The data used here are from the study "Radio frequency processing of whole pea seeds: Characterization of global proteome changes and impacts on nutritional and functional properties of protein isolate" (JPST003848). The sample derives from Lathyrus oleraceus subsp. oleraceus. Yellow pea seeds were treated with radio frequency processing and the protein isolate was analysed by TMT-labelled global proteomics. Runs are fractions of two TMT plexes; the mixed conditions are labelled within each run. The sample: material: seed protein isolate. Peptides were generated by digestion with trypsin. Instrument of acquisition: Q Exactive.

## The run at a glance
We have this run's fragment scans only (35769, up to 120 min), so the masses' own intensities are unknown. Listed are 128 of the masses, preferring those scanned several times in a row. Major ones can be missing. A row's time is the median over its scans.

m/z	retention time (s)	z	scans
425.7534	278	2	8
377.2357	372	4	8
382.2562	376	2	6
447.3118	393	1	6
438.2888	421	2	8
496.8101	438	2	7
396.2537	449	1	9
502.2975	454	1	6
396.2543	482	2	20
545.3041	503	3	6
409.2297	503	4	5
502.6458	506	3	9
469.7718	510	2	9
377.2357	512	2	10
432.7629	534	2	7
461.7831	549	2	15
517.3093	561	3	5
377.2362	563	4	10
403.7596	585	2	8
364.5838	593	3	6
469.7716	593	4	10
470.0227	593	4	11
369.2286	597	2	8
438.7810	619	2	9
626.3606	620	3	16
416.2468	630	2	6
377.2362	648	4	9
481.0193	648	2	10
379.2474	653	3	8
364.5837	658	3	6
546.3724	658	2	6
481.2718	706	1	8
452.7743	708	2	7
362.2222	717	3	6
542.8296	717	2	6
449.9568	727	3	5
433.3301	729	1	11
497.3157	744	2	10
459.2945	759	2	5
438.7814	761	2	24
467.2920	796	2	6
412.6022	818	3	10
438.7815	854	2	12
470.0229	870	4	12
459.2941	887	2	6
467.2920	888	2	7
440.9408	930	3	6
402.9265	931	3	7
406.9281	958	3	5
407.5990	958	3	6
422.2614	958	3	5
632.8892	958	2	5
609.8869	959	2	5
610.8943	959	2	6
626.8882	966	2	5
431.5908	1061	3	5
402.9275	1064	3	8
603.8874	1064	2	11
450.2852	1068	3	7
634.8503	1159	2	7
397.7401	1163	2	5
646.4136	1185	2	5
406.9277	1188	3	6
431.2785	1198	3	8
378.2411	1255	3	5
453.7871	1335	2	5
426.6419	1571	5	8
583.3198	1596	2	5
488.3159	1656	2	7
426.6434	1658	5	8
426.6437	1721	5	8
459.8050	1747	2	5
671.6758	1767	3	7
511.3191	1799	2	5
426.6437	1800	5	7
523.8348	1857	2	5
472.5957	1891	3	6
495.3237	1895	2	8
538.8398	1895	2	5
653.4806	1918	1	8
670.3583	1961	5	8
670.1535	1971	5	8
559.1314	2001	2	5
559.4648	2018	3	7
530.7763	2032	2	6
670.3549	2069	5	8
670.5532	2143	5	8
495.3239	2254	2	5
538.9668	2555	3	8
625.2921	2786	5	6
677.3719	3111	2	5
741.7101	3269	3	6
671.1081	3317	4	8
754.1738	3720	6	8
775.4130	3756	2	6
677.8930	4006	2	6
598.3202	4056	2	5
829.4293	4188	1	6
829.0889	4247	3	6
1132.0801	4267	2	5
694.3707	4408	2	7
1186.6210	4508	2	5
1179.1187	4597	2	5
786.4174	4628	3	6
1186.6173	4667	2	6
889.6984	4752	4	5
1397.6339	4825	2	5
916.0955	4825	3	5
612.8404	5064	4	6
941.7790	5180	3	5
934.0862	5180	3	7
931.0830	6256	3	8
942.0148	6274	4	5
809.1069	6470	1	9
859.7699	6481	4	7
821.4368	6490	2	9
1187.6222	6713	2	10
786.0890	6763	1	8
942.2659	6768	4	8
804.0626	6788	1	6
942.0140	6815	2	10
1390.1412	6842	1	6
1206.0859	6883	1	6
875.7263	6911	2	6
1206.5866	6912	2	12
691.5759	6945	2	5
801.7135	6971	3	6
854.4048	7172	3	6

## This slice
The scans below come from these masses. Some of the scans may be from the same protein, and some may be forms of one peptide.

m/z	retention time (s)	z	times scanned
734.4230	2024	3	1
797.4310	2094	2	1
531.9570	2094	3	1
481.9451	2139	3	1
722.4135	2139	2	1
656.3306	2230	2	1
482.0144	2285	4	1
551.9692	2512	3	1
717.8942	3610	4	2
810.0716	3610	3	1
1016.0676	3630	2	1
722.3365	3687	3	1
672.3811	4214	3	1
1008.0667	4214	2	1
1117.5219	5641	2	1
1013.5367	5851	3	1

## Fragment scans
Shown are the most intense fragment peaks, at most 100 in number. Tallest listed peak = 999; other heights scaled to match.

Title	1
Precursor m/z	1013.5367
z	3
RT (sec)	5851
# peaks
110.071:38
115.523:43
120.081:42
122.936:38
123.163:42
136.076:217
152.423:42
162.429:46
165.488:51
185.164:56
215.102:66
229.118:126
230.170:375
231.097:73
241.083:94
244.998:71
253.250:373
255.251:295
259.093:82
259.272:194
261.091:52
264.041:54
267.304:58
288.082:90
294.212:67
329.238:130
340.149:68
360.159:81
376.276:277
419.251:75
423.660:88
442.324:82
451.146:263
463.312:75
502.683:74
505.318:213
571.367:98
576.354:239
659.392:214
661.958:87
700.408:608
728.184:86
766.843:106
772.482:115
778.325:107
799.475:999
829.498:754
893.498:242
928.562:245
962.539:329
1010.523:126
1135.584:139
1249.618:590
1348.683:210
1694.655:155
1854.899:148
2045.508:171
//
Match: [+229.1629]-VLEEVYGDDVEELDVLVGLM[+15.9949]AEK[+229.1629]
Reliability: 99%
Source protein: Alpha-dioxygenase PIOX (alphaDOX1, Q5GQ66)
Peak assignments: {"y1": 376.276, "y2": 505.318, "y3": 576.354, "y6": 893.498, "y16 2+": 1010.523, "b1": 329.238, "b2": 442.324, "b3": 571.367, "b4": 700.408, "b5": 799.475, "b6": 962.539, "b9": 1249.618, "b10": 1348.683, "y4-CH4SO": 659.392, "y5-CH4SO": 772.482, "y6-CH4SO": 829.498, "y7-CH4SO": 928.562, "internal-DV": 215.102, "internal-EV": 229.118, "internal-EE-CO": 231.097, "internal-EE-H2O": 241.083, "internal-EE": 259.093, "internal-GDD": 288.082, "internal-YGDD": 451.146, "imm(Y)": 136.076, "whole tag": 230.170}

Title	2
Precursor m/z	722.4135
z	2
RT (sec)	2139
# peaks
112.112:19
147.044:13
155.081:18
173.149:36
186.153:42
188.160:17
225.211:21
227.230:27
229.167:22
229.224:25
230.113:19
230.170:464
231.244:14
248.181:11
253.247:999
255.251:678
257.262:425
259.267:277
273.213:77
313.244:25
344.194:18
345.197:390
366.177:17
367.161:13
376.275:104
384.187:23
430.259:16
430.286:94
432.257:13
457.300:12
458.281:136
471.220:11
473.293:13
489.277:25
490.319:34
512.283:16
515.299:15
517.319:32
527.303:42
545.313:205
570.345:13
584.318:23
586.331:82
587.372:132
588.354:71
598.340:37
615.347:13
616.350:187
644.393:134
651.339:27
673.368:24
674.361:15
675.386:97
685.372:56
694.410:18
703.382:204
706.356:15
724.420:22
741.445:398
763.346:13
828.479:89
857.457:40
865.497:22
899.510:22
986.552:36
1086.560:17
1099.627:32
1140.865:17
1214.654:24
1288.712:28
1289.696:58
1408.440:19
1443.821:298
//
Match: [+229.1629]-DISASPGPNK[+229.1629]
Reliability: 99%
Source protein: Alpha-dioxygenase PIOX (alphaDOX1, Q5GQ66)
Peak assignments: {"y1": 376.275, "y2": 490.319, "y3": 587.372, "y4": 644.393, "y5": 741.445, "y6": 828.479, "y7": 899.510, "y8": 986.552, "y9": 1099.627, "b1": 345.197, "b2": 458.281, "b3": 545.313, "b4": 616.350, "b5": 703.382, "b7": 857.457, "y2-NH3": 473.293, "y3-NH3": 570.345, "y5-NH3": 724.420, "b3-H2O": 527.303, "b4-H2O": 598.340, "b5-H2O": 685.372, "a2": 430.286, "a3": 517.319, "a4": 588.354, "a5": 675.386, "p": 1443.821, "internal-PGPN": 366.177, "whole tag": 230.170}

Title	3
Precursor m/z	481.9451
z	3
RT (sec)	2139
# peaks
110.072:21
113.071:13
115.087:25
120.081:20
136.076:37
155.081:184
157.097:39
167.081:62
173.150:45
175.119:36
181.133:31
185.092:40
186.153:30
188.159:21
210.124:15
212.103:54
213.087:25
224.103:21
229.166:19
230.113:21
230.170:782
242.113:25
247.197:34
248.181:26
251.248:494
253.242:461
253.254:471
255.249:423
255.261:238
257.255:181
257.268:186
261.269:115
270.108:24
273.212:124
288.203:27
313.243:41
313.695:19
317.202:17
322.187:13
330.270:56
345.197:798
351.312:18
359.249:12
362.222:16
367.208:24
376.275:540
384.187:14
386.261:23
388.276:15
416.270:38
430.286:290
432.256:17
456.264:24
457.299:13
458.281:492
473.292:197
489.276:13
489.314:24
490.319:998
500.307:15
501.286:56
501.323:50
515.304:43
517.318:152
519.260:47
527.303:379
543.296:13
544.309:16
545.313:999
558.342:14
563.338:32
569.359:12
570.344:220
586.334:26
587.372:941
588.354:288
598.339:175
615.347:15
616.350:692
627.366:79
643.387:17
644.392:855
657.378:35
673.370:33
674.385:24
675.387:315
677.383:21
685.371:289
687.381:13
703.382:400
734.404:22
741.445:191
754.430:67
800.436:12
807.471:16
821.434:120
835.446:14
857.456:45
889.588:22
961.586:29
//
The same neutral mass as scan 2, at another charge and at about the same time. Recurring here: scan 2's b4, b5, b7, y1, y2, y3, y4 and y5.
Match: [+229.1629]-DISASPGPNK[+229.1629]
Reliability: 99%
Source protein: Alpha-dioxygenase PIOX (alphaDOX1, Q5GQ66)
Peak assignments: {"y1": 376.275, "y2": 490.319, "y3": 587.372, "y4": 644.392, "y5": 741.445, "b1": 345.197, "b2": 458.281, "b3": 545.313, "b4": 616.350, "b5": 703.382, "b6": 800.436, "b7": 857.456, "y1-NH3": 359.249, "y2-NH3": 473.292, "y3-H2O": 569.359, "y3-NH3": 570.344, "y4-NH3": 627.366, "b3-H2O": 527.303, "b4-H2O": 598.339, "b5-H2O": 685.371, "a1": 317.202, "a2": 430.286, "a3": 517.318, "a4": 588.354, "a5": 675.387, "internal-PG": 155.081, "internal-SP-CO": 157.097, "internal-SP-H2O": 167.081, "internal-SP": 185.092, "internal-PN": 212.103, "internal-SPG-H2O": 224.103, "internal-SPG": 242.113, "whole tag": 230.170}

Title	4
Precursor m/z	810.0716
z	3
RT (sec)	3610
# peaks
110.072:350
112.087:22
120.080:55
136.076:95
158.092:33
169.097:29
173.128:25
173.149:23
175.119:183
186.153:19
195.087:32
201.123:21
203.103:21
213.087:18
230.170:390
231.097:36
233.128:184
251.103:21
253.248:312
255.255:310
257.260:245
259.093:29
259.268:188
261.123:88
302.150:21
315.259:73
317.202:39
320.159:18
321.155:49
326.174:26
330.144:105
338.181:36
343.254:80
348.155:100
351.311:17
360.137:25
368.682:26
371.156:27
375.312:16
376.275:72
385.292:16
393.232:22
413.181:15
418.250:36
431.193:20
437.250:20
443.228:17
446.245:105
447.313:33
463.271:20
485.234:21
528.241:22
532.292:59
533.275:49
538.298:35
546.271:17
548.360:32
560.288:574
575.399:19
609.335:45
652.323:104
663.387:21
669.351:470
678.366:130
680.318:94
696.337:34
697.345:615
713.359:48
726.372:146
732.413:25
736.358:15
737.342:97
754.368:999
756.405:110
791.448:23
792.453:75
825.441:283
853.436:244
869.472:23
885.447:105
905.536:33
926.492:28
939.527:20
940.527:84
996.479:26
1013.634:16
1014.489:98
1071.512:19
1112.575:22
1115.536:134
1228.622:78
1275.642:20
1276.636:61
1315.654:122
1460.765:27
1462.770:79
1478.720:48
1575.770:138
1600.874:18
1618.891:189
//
Match: [+229.1629]-SENHGVPYSLTEEFATVYR
Reliability: 99%
Source protein: Alpha-dioxygenase PIOX (alphaDOX1, Q5GQ66)
Peak assignments: {"y1": 175.119, "y2": 338.181, "y3": 437.250, "y4": 538.298, "y5": 609.335, "y6": 756.405, "y7": 885.447, "y7 2+": 443.228, "y8": 1014.489, "y9": 1115.536, "y10": 1228.622, "y11": 1315.654, "y12": 1478.720, "y13": 1575.770, "b1": 317.202, "b2": 446.245, "b3": 560.288, "b4": 697.345, "b5": 754.368, "b6": 853.436, "b16 2+": 996.479, "y1-NH3": 158.092, "y2-NH3": 321.155, "b4-NH3": 680.318, "b5-H2O": 736.358, "b5-NH3": 737.342, "b5-H2O 2+": 368.682, "a2": 418.250, "a3": 532.292, "a4": 669.351, "a5": 726.372, "a6": 825.441, "internal-SL-CO": 173.128, "internal-HG": 195.087, "internal-SL": 201.123, "internal-TE-CO": 203.103, "internal-TE-H2O": 213.087, "internal-TE": 231.097, "internal-PY-CO": 233.128, "internal-YS": 251.103, "internal-EE": 259.093, "internal-PY": 261.123, "internal-FAT-H2O": 302.150, "internal-FAT": 320.159, "internal-PYS-H2O": 330.144, "internal-PYS": 348.155, "internal-TEE": 360.137, "imm(H)": 110.072, "imm(R-NH3)": 112.087, "imm(F)": 120.080, "imm(Y)": 136.076, "whole tag": 230.170}
Looks chimeric with: [+229.1629]-IYGDIIPAPASDR, charge 2, m/z 808.95; its peaks: b4 678.366, y7 713.359, b5 791.448, y9 939.527

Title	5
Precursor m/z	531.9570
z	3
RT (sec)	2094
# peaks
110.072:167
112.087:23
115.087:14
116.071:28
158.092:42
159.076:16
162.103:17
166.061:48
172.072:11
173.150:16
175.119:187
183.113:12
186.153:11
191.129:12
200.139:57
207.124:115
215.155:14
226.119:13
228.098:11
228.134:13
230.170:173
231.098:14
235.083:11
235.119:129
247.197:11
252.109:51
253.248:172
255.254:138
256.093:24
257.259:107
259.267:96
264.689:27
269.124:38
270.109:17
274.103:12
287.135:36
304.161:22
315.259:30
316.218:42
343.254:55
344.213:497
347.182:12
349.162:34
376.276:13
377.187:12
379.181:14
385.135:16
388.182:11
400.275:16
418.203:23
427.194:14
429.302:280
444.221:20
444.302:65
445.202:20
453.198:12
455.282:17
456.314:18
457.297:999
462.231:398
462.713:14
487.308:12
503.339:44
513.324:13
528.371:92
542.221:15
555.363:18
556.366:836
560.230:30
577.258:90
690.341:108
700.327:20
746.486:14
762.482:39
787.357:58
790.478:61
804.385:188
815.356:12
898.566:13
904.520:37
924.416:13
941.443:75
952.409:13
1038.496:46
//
Match: [+229.1629]-NLVPHNIDGTER
Reliability: 99%
Source protein: Alpha-dioxygenase PIOX (alphaDOX1, Q5GQ66)
Peak assignments: {"y1": 175.119, "y2": 304.161, "y4": 462.231, "y5": 577.258, "y6": 690.341, "y7": 804.385, "y8": 941.443, "y9": 1038.496, "b1": 344.213, "b2": 457.297, "b3": 556.366, "b5": 790.478, "b6": 904.520, "y1-NH3": 158.092, "y2-NH3": 287.135, "y3-NH3": 388.182, "y4-H2O": 444.221, "y4-NH3": 445.202, "y5-NH3": 560.230, "y7-NH3": 787.357, "y8-NH3": 924.416, "y8-NH3 2+": 462.713, "a1": 316.218, "a2": 429.302, "a3": 528.371, "a5": 762.482, "internal-GT": 159.076, "internal-NI-CO": 200.139, "internal-PH-CO": 207.124, "internal-NI": 228.134, "internal-TE": 231.098, "internal-PH": 235.119, "internal-HN": 252.109, "internal-DGT-H2O": 256.093, "internal-DGT": 274.103, "internal-PHN": 349.162, "imm(H)": 110.072, "imm(R-NH3)": 112.087, "whole tag": 230.170}

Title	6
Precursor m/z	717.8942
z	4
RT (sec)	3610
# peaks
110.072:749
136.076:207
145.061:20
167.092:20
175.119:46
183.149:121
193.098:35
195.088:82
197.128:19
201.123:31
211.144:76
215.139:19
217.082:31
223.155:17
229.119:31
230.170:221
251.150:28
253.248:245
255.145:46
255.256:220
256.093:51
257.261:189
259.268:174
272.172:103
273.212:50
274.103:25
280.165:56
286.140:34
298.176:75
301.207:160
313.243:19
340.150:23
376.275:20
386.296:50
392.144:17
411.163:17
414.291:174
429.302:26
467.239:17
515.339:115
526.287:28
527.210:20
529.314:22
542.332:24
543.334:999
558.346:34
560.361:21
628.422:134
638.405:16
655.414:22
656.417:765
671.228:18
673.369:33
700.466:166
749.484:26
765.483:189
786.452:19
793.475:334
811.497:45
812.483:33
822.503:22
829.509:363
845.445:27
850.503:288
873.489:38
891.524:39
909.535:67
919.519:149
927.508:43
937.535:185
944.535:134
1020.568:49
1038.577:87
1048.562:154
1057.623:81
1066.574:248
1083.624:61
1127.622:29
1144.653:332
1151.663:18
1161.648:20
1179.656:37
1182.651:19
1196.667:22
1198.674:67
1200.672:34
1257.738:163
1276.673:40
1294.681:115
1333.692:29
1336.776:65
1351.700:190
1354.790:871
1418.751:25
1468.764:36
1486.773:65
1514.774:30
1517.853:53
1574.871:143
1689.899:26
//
Match: [+229.1629]-AIELHGSELDGYPLSIDEAK[+229.1629]PR
Reliability: 99%
Source protein: RRM domain-containing protein (KIW84_074014, A0A9D4VQF2)
Peak assignments: {"y1": 175.119, "y2": 272.172, "y4": 700.466, "y5": 829.509, "y6": 944.535, "y7": 1057.623, "y7 2+": 529.314, "y8": 1144.653, "y9": 1257.738, "y10": 1354.790, "y11": 1517.853, "y12": 1574.871, "y13": 1689.899, "b1": 301.207, "b2": 414.291, "b3": 543.334, "b4": 656.417, "b5": 793.475, "b6": 850.503, "b7": 937.535, "b8": 1066.574, "b9": 1179.656, "b10": 1294.681, "b11": 1351.700, "b12": 1514.774, "y2-NH3": 255.145, "y5-H2O": 811.497, "y5-NH3": 812.483, "y6-NH3": 927.508, "y8-NH3": 1127.622, "y10-H2O": 1336.776, "b4-H2O": 638.405, "b7-H2O": 919.519, "b8-H2O": 1048.562, "b9-H2O": 1161.648, "b10-H2O": 1276.673, "b11-H2O": 1333.692, "a1": 273.212, "a2": 386.296, "a3": 515.339, "a4": 628.422, "a5": 765.483, "a6": 822.503, "a7": 909.535, "a8": 1038.577, "a9": 1151.663, "a12": 1486.773, "internal-GS": 145.061, "internal-HG-CO": 167.092, "internal-PL-CO": 183.149, "internal-HG": 195.088, "internal-LS": 201.123, "internal-PL": 211.144, "internal-SE": 217.082, "internal-LH-CO": 223.155, "internal-LD": 229.119, "internal-LH": 251.150, "internal-GSE-H2O": 256.093, "internal-GSE": 274.103, "internal-PLS-H2O": 280.165, "internal-LDG": 286.140, "internal-PLS": 298.176, "internal-HGSE": 411.163, "internal-AK[+229.1629]": 429.302, "internal-PLSID": 526.287, "internal-EAK[+229.1629]": 558.346, "internal-DEAK[+229.1629]": 673.369, "imm(H)": 110.072, "imm(Y)": 136.076, "whole tag": 230.170}

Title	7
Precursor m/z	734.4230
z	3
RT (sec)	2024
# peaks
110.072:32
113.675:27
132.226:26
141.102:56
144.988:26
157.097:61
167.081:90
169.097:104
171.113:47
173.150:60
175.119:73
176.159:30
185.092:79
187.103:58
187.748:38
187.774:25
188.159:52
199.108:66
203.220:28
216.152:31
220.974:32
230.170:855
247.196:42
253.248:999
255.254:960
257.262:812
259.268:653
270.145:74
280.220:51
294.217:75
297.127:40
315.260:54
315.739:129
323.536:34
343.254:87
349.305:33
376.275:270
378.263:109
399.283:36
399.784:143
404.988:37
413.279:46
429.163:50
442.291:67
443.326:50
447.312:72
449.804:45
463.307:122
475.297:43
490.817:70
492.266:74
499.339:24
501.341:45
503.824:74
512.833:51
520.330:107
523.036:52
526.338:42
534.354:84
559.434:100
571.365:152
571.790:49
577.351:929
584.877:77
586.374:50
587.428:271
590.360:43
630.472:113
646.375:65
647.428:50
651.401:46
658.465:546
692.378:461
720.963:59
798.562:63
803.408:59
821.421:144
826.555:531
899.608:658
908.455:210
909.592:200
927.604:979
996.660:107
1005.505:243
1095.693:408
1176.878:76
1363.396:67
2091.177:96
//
Match: [+229.1629]-K[+229.1629]APATPATPSEN[+0.9840]GGSK[+229.1629]
Reliability: 90%
Source protein: RRM domain-containing protein (KIW84_074014, A0A9D4VQF2)
Peak assignments: {"y1": 376.275, "y2": 463.307, "y3": 520.330, "y4": 577.351, "y5": 692.378, "y6": 821.421, "y7": 908.455, "y8": 1005.505, "b1": 587.428, "b1 2+": 294.217, "b2": 658.465, "b3 2+": 378.263, "b4": 826.555, "b5": 927.604, "b6 2+": 512.833, "b7": 1095.693, "y6-H2O": 803.408, "b5-H2O": 909.592, "b6-H2O 2+": 503.824, "b8-NH3 2+": 590.360, "a1": 559.434, "a2": 630.472, "a4": 798.562, "a5": 899.608, "internal-AP-CO": 141.102, "internal-PS-CO": 157.097, "internal-PS-H2O": 167.081, "internal-AP": 169.097, "internal-TP-CO": 171.113, "internal-PS": 185.092, "internal-TP": 199.108, "internal-PAT": 270.145, "internal-PSEN[+0.9840]": 429.163, "whole tag": 230.170}

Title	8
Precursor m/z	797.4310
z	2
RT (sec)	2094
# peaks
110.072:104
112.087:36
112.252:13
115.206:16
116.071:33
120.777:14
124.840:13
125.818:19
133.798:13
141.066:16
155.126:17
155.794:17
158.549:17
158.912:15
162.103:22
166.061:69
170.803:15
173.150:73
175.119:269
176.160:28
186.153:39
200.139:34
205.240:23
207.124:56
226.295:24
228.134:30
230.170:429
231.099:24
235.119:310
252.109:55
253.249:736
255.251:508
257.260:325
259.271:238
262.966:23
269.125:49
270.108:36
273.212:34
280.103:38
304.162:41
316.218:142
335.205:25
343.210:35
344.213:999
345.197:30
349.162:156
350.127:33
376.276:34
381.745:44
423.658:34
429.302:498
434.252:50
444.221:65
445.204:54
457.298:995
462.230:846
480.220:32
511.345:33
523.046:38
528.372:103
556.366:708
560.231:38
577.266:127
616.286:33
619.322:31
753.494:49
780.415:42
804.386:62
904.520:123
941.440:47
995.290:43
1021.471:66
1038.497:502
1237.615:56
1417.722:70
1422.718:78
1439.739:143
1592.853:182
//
Same neutral mass as scan 5, at another charge and at about the same time. Recurring here: scan 5's b3, b6, y1, y2, y4, y7, y8 and y9.
Match: [+229.1629]-NLVPHNIDGTER
Reliability: 99%
Source protein: Alpha-dioxygenase PIOX (alphaDOX1, Q5GQ66)
Peak assignments: {"y1": 175.119, "y2": 304.162, "y4": 462.230, "y7": 804.386, "y8": 941.440, "y9": 1038.497, "b1": 344.213, "b2": 457.298, "b3": 556.366, "b6": 904.520, "y4-H2O": 444.221, "y4-NH3": 445.204, "y5-NH3": 560.231, "y9-NH3": 1021.471, "a1": 316.218, "a2": 429.302, "a3": 528.372, "internal-NI-CO": 200.139, "internal-PH-CO": 207.124, "internal-NI": 228.134, "internal-TE": 231.099, "internal-PH": 235.119, "internal-HN": 252.109, "internal-PHN": 349.162, "internal-HNID": 480.220, "imm(H)": 110.072, "imm(R-NH3)": 112.087, "whole tag": 230.170}

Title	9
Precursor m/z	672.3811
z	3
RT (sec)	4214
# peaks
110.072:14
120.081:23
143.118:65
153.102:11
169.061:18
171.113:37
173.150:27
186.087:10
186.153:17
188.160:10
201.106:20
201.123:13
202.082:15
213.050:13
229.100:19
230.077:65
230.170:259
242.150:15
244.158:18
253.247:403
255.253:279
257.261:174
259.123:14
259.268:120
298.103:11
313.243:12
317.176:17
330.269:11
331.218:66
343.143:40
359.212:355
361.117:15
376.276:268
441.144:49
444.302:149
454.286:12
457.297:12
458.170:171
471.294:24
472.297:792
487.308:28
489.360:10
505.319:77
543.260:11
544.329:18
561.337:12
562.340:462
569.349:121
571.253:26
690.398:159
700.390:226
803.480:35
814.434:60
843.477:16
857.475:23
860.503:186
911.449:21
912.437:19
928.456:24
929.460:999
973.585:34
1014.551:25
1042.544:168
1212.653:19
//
Match: [+229.1629]-EIPMNDLIGLQGEK[+229.1629]
Reliability: 99%
Source protein: Alpha-dioxygenase PIOX (alphaDOX1, Q5GQ66)
Peak assignments: {"y1": 376.276, "y2": 505.319, "y3": 562.340, "y4": 690.398, "y5": 803.480, "y6": 860.503, "y7": 973.585, "b1": 359.212, "b2": 472.297, "b3": 569.349, "b4": 700.390, "b5": 814.434, "b6": 929.460, "b7": 1042.544, "b9": 1212.653, "y2-H2O": 487.308, "y2-H2O 2+": 244.158, "y3-H2O": 544.329, "y6-NH3": 843.477, "b2-H2O": 454.286, "b6-H2O": 911.449, "b6-NH3": 912.437, "a1": 331.218, "a2": 444.302, "a7": 1014.551, "internal-IG-CO": 143.118, "internal-IG": 171.113, "internal-QG": 186.087, "internal-PM-CO": 201.106, "internal-ND-CO": 202.082, "internal-PM": 229.100, "internal-ND": 230.077, "internal-LQ": 242.150, "internal-PMN": 343.143, "internal-MND": 361.117, "internal-PMND": 458.170, "internal-PMNDL": 571.253, "whole tag": 230.170}

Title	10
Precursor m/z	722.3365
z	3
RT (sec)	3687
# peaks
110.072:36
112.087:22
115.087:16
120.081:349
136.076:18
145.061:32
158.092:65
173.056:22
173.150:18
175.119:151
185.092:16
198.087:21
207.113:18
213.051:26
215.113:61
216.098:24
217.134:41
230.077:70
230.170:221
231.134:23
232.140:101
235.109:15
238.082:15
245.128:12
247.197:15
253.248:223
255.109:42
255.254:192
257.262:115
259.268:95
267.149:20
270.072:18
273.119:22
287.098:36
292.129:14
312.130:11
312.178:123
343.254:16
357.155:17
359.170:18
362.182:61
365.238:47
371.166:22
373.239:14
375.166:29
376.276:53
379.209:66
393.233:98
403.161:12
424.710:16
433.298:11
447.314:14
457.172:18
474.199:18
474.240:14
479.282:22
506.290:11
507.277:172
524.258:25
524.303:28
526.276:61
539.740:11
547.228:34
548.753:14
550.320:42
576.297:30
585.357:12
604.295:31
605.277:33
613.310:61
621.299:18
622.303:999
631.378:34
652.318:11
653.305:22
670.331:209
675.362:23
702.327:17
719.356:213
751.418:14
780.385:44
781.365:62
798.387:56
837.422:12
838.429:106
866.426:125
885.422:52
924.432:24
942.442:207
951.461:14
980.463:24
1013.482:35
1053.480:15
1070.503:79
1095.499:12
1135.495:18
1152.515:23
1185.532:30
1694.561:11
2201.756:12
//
Match: [+229.1629]-YNDPFNDGAGSQGSFFGR
Reliability: 99%
Source protein: Alpha-dioxygenase PIOX (alphaDOX1, Q5GQ66)
Peak assignments: {"y1": 175.119, "y2": 232.140, "y3": 379.209, "y4": 526.276, "y5": 613.310, "y6": 670.331, "y7": 798.387, "y8": 885.422, "y9": 942.442, "y10": 1013.482, "y11": 1070.503, "y12": 1185.532, "b1": 393.233, "b2": 507.277, "b3": 622.303, "b4": 719.356, "b5": 866.426, "b6": 980.463, "b7": 1095.499, "b8": 1152.515, "y1-NH3": 158.092, "y2-NH3": 215.113, "y3-NH3": 362.182, "y6-H2O": 652.318, "y6-NH3": 653.305, "y7-H2O": 780.385, "y7-NH3": 781.365, "y9-H2O": 924.432, "y11-NH3": 1053.480, "b3-H2O": 604.295, "b3-NH3": 605.277, "b4-NH3": 702.327, "b8-NH3": 1135.495, "a1": 365.238, "a2": 479.282, "a5": 838.429, "internal-GS": 145.061, "internal-DG": 173.056, "internal-SQ-H2O": 198.087, "internal-SF-CO": 207.113, "internal-SQ": 216.098, "internal-PF-CO": 217.134, "internal-ND": 230.077, "internal-SF": 235.109, "internal-PF": 245.128, "internal-GSQ-H2O": 255.109, "internal-GSQ": 273.119, "internal-NDG": 287.098, "internal-GSF": 292.129, "internal-PFN": 359.170, "internal-NDPF": 474.199, "imm(R-NH3)": 112.087, "imm(F)": 120.081, "imm(Y)": 136.076, "whole tag": 230.170}

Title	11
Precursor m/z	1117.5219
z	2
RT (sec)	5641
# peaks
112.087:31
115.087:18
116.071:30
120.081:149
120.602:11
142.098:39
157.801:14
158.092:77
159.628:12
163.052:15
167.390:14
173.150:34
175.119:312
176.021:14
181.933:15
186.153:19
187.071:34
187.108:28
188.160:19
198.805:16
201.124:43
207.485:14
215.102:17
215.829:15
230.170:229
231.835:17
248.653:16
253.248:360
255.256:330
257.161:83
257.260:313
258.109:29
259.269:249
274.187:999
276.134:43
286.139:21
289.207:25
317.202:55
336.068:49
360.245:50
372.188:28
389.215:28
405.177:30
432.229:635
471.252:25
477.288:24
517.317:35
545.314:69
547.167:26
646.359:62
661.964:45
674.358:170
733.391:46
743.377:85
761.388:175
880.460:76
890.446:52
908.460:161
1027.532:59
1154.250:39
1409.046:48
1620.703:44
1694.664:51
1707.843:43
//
Match: [+229.1629]-SDIESFFQEC[+45.9877]GEVVDVR
Reliability: 90%
Source protein: RRM domain-containing protein (KIW84_074014, A0A9D4VQF2)
Peak assignments: {"y1": 175.119, "y2": 274.187, "y3": 389.215, "b1": 317.202, "b2": 432.229, "b3": 545.314, "b4": 674.358, "b5": 761.388, "b6": 908.460, "y1-NH3": 158.092, "y2-NH3": 257.161, "y3-NH3": 372.188, "y4-NH3": 471.252, "b5-H2O": 743.377, "b6-H2O": 890.446, "a1": 289.207, "a3": 517.317, "a4": 646.359, "a5": 733.391, "a6": 880.460, "internal-GE": 187.071, "internal-VD-CO": 187.108, "internal-VD": 215.102, "internal-QE": 258.109, "internal-FQ": 276.134, "internal-GEV": 286.139, "internal-EC[+45.9877]G": 336.068, "internal-FQE": 405.177, "imm(R-NH3)": 112.087, "imm(F)": 120.081, "whole tag": 230.170}

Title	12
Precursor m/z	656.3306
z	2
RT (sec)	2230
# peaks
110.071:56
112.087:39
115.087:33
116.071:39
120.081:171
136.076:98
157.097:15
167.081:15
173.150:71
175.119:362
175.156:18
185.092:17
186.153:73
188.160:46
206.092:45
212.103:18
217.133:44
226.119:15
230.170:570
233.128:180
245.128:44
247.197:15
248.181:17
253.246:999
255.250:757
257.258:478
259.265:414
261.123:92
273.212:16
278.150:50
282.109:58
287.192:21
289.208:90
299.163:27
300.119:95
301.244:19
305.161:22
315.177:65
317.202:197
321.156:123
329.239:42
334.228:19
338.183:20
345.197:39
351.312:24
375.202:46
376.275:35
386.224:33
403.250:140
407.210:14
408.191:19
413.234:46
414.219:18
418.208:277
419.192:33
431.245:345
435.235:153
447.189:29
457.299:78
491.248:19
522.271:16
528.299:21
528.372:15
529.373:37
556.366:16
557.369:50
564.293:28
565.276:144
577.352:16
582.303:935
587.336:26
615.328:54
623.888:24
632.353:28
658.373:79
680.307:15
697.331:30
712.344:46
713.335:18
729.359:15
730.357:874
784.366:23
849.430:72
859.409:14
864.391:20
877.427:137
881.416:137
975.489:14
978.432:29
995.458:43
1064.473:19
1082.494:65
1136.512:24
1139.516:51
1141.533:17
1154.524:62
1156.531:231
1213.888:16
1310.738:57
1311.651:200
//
Match: [+229.1629]-SNPSDFPYR
Reliability: 99%
Source protein: Alpha-dioxygenase PIOX (alphaDOX1, Q5GQ66)
Peak assignments: {"y1": 175.119, "y2": 338.183, "y3": 435.235, "y4": 582.303, "y5": 697.331, "y6": 784.366, "y7": 881.416, "y8": 995.458, "b1": 317.202, "b2": 431.245, "b3": 528.299, "b4": 615.328, "b5": 730.357, "b6": 877.427, "y2-NH3": 321.156, "y3-NH3": 418.208, "y4-H2O": 564.293, "y4-NH3": 565.276, "y5-NH3": 680.307, "y7-NH3": 864.391, "y8-NH3": 978.432, "b2-H2O": 413.234, "b2-NH3": 414.219, "b5-H2O": 712.344, "b5-NH3": 713.335, "b6-H2O": 859.409, "a1": 289.208, "a2": 403.250, "a4": 587.336, "a6": 849.430, "p": 1311.651, "internal-PS-CO": 157.097, "internal-PS-H2O": 167.081, "internal-PS": 185.092, "internal-NP": 212.103, "internal-FP-CO": 217.133, "internal-PY-CO": 233.128, "internal-FP": 245.128, "internal-PY": 261.123, "internal-PSD-H2O": 282.109, "internal-PSD": 300.119, "internal-FPY": 408.191, "internal-PSDF": 447.189, "imm(R-NH3)": 112.087, "imm(F)": 120.081, "imm(Y)": 136.076, "whole tag": 230.170}

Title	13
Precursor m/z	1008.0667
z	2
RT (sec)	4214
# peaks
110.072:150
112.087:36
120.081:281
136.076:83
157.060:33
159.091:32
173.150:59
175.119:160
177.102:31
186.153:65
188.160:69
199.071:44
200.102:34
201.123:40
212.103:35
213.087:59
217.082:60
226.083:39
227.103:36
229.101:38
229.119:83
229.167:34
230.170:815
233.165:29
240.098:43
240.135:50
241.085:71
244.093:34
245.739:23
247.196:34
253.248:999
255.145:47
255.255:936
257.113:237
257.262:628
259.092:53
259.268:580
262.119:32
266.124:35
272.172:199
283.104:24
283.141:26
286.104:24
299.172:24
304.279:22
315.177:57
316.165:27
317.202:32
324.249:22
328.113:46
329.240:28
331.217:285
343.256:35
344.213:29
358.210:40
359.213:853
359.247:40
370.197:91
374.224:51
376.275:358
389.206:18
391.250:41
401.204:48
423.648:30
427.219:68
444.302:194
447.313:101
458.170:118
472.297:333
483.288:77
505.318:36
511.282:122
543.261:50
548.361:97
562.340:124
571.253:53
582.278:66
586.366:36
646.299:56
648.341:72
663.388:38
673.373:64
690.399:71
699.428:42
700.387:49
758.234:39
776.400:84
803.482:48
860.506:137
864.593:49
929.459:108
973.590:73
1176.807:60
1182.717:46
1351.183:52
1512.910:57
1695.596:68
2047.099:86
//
Same neutral mass as scan 9, in a different charge state and at about the same time. Shared peaks include that scan's b6, y1, y2, y3, y4, y5, y6 and y7.
Match: [+229.1629]-EIPMNDLIGLQGEK[+229.1629]
Reliability: 99%
Source protein: Alpha-dioxygenase PIOX (alphaDOX1, Q5GQ66)
Peak assignments: {"y1": 376.275, "y2": 505.318, "y3": 562.340, "y4": 690.399, "y5": 803.482, "y6": 860.506, "y7": 973.590, "b1": 359.213, "b2": 472.297, "b4": 700.387, "b6": 929.459, "y1-NH3": 359.247, "y4-NH3": 673.373, "a1": 331.217, "a2": 444.302, "internal-GLQ": 299.172, "internal-PMND": 458.170, "internal-PMNDL": 571.253, "whole tag": 230.170}

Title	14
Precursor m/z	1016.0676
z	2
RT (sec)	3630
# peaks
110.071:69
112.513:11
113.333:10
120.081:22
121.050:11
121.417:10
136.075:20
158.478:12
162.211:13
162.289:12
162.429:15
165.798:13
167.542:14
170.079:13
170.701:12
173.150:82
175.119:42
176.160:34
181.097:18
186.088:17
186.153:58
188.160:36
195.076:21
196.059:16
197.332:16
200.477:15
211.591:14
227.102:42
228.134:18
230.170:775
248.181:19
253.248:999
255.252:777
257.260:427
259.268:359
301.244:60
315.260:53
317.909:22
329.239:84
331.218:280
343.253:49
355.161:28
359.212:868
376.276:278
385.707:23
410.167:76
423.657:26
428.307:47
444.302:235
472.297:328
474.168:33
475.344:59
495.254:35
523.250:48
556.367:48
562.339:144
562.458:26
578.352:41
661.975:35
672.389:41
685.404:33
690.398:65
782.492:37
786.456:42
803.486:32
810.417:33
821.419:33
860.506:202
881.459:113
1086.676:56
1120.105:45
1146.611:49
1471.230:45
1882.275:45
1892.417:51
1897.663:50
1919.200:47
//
Compared with scan 9, this peptide measures about 16.00 Da heavier. Recurring here: that scan's b1, b2, y1, y3, y4, y5 and y6.
Match: [+229.1629]-EIPM[+15.9949]NDLIGLQGEK[+229.1629]
Reliability: 99%
Source protein: Alpha-dioxygenase PIOX (alphaDOX1, Q5GQ66)
Peak assignments: {"y1": 376.276, "y3": 562.339, "y4": 690.398, "y5": 803.486, "y6": 860.506, "y8": 1086.676, "b1": 359.212, "b2": 472.297, "y4-H2O": 672.389, "y5-NH3": 786.456, "b6-CH4SO": 881.459, "a1": 331.218, "a2": 444.302, "internal-PM[+15.9949]ND": 474.168, "whole tag": 230.170}

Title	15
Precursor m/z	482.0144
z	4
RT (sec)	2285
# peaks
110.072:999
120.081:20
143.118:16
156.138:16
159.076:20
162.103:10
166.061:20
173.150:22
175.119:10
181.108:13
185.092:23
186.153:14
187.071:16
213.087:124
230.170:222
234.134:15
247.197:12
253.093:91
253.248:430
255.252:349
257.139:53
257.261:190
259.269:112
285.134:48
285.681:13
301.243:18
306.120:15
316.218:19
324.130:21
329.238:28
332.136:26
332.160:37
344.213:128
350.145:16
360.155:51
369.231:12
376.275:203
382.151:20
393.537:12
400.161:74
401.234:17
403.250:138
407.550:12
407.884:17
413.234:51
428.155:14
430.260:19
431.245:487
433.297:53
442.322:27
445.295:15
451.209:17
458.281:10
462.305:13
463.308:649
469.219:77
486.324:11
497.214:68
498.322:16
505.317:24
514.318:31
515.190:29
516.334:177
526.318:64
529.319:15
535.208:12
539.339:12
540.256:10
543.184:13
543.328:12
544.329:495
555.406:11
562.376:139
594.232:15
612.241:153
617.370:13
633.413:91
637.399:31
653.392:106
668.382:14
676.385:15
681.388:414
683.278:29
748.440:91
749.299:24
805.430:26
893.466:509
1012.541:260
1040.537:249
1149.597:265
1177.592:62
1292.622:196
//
Match: [+229.1629]-NSIHPDFHDAVSK[+229.1629]
Reliability: 99%
Source protein: Alpha-dioxygenase PIOX (alphaDOX1, Q5GQ66)
Peak assignments: {"y1": 376.275, "y2": 463.308, "y3": 562.376, "y4": 633.413, "y5": 748.440, "b1": 344.213, "b2": 431.245, "b3": 544.329, "b4": 681.388, "b6": 893.466, "b7": 1040.537, "b8": 1177.592, "b9": 1292.622, "y2-H2O": 445.295, "b2-H2O": 413.234, "b3-H2O": 526.318, "a1": 316.218, "a2": 403.250, "a3": 516.334, "a4": 653.392, "a7": 1012.541, "a8": 1149.597, "internal-DA-CO": 159.076, "internal-PD-CO": 185.092, "internal-DA": 187.071, "internal-PD": 213.087, "internal-HD": 253.093, "internal-FH-CO": 257.139, "internal-FH": 285.134, "internal-HDA": 324.130, "internal-HPD": 350.145, "internal-PDF": 360.155, "internal-DFH": 400.161, "internal-HPDF": 497.214, "internal-DFHD": 515.190, "internal-PDFHD": 612.241, "internal-PDFHDA": 683.278, "imm(H)": 110.072, "imm(F)": 120.081, "whole tag": 230.170}

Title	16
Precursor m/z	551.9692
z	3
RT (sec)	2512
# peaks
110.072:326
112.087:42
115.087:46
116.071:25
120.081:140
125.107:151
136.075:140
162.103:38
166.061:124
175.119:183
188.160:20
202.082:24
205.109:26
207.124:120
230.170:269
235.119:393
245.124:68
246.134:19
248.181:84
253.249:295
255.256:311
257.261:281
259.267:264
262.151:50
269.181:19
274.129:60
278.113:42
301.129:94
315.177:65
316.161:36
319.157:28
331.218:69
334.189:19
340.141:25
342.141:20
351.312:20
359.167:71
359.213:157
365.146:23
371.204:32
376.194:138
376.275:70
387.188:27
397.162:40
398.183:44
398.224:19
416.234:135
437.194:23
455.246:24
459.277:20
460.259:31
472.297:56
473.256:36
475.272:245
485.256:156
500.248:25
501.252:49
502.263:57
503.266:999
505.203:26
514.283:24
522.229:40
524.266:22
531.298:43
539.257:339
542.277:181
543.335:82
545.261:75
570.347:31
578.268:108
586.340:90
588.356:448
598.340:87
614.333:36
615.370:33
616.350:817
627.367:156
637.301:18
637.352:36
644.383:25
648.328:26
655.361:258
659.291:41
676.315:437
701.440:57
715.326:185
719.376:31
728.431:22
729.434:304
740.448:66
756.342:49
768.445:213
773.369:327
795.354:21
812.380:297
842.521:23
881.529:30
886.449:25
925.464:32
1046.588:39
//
Match: [+229.1629]-TERTVSGYARER
Reliability: 25%
Runners-up: other (75%)
Source protein: RING-type E3 ubiquitin transferase (KIW84_060904, A0A9D4W2P6), if the peptide is right
Peak assignments: {"y1": 175.119, "y4": 531.298, "y6 2+": 376.194, "b1": 331.218, "b2": 460.259, "b3": 616.350, "b4 2+": 359.213, "y4-NH3": 514.283, "b3-H2O": 598.340, "a3": 588.356, "imm(R-NH3)": 112.087, "imm(Y)": 136.075, "whole tag": 230.170}

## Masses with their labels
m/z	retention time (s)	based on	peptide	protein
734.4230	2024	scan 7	[+229.1629]-K[+229.1629]APATPATPSEN[+0.9840]GGSK[+229.1629]	RRM domain-containing protein (A0A9D4VQF2)
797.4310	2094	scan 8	[+229.1629]-NLVPHNIDGTER	alphaDOX1
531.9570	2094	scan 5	[+229.1629]-NLVPHNIDGTER	alphaDOX1
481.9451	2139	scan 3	[+229.1629]-DISASPGPNK[+229.1629]	alphaDOX1
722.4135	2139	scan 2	[+229.1629]-DISASPGPNK[+229.1629]	alphaDOX1
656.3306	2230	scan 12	[+229.1629]-SNPSDFPYR	alphaDOX1
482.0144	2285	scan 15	[+229.1629]-NSIHPDFHDAVSK[+229.1629]	alphaDOX1
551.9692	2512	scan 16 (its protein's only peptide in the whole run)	[+229.1629]-TERTVSGYARER (only a guess)	RING-type E3 ubiquitin transferase (A0A9D4W2P6), if the peptide is right (rests on one peptide)
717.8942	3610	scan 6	[+229.1629]-AIELHGSELDGYPLSIDEAK[+229.1629]PR	RRM domain-containing protein (A0A9D4VQF2)
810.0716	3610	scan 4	[+229.1629]-SENHGVPYSLTEEFATVYR	alphaDOX1
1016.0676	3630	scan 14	[+229.1629]-EIPM[+15.9949]NDLIGLQGEK[+229.1629]	alphaDOX1
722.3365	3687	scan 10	[+229.1629]-YNDPFNDGAGSQGSFFGR	alphaDOX1
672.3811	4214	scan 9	[+229.1629]-EIPMNDLIGLQGEK[+229.1629]	alphaDOX1
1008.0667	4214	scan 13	[+229.1629]-EIPMNDLIGLQGEK[+229.1629]	alphaDOX1
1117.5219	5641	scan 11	[+229.1629]-SDIESFFQEC[+45.9877]GEVVDVR	RRM domain-containing protein (A0A9D4VQF2)
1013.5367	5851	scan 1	[+229.1629]-VLEEVYGDDVEELDVLVGLM[+15.9949]AEK[+229.1629]	alphaDOX1

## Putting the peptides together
- Scans 1, 2, 3, 4, 5, 8, 9, 10, 12, 13, 14 and 15: 8 peptides of Alpha-dioxygenase PIOX (alphaDOX1, Q5GQ66). These scans cover residues 19-31, 88-96, 102-119, 373-391, 404-413, 420-433, 466-477 and 526-548 of its 643 residues.
- Scans 6, 7 and 11: 3 peptides of RRM domain-containing protein (KIW84_074014, A0A9D4VQF2). These scans cover residues 340-355, 369-385 and 512-533 of its 1673 residues.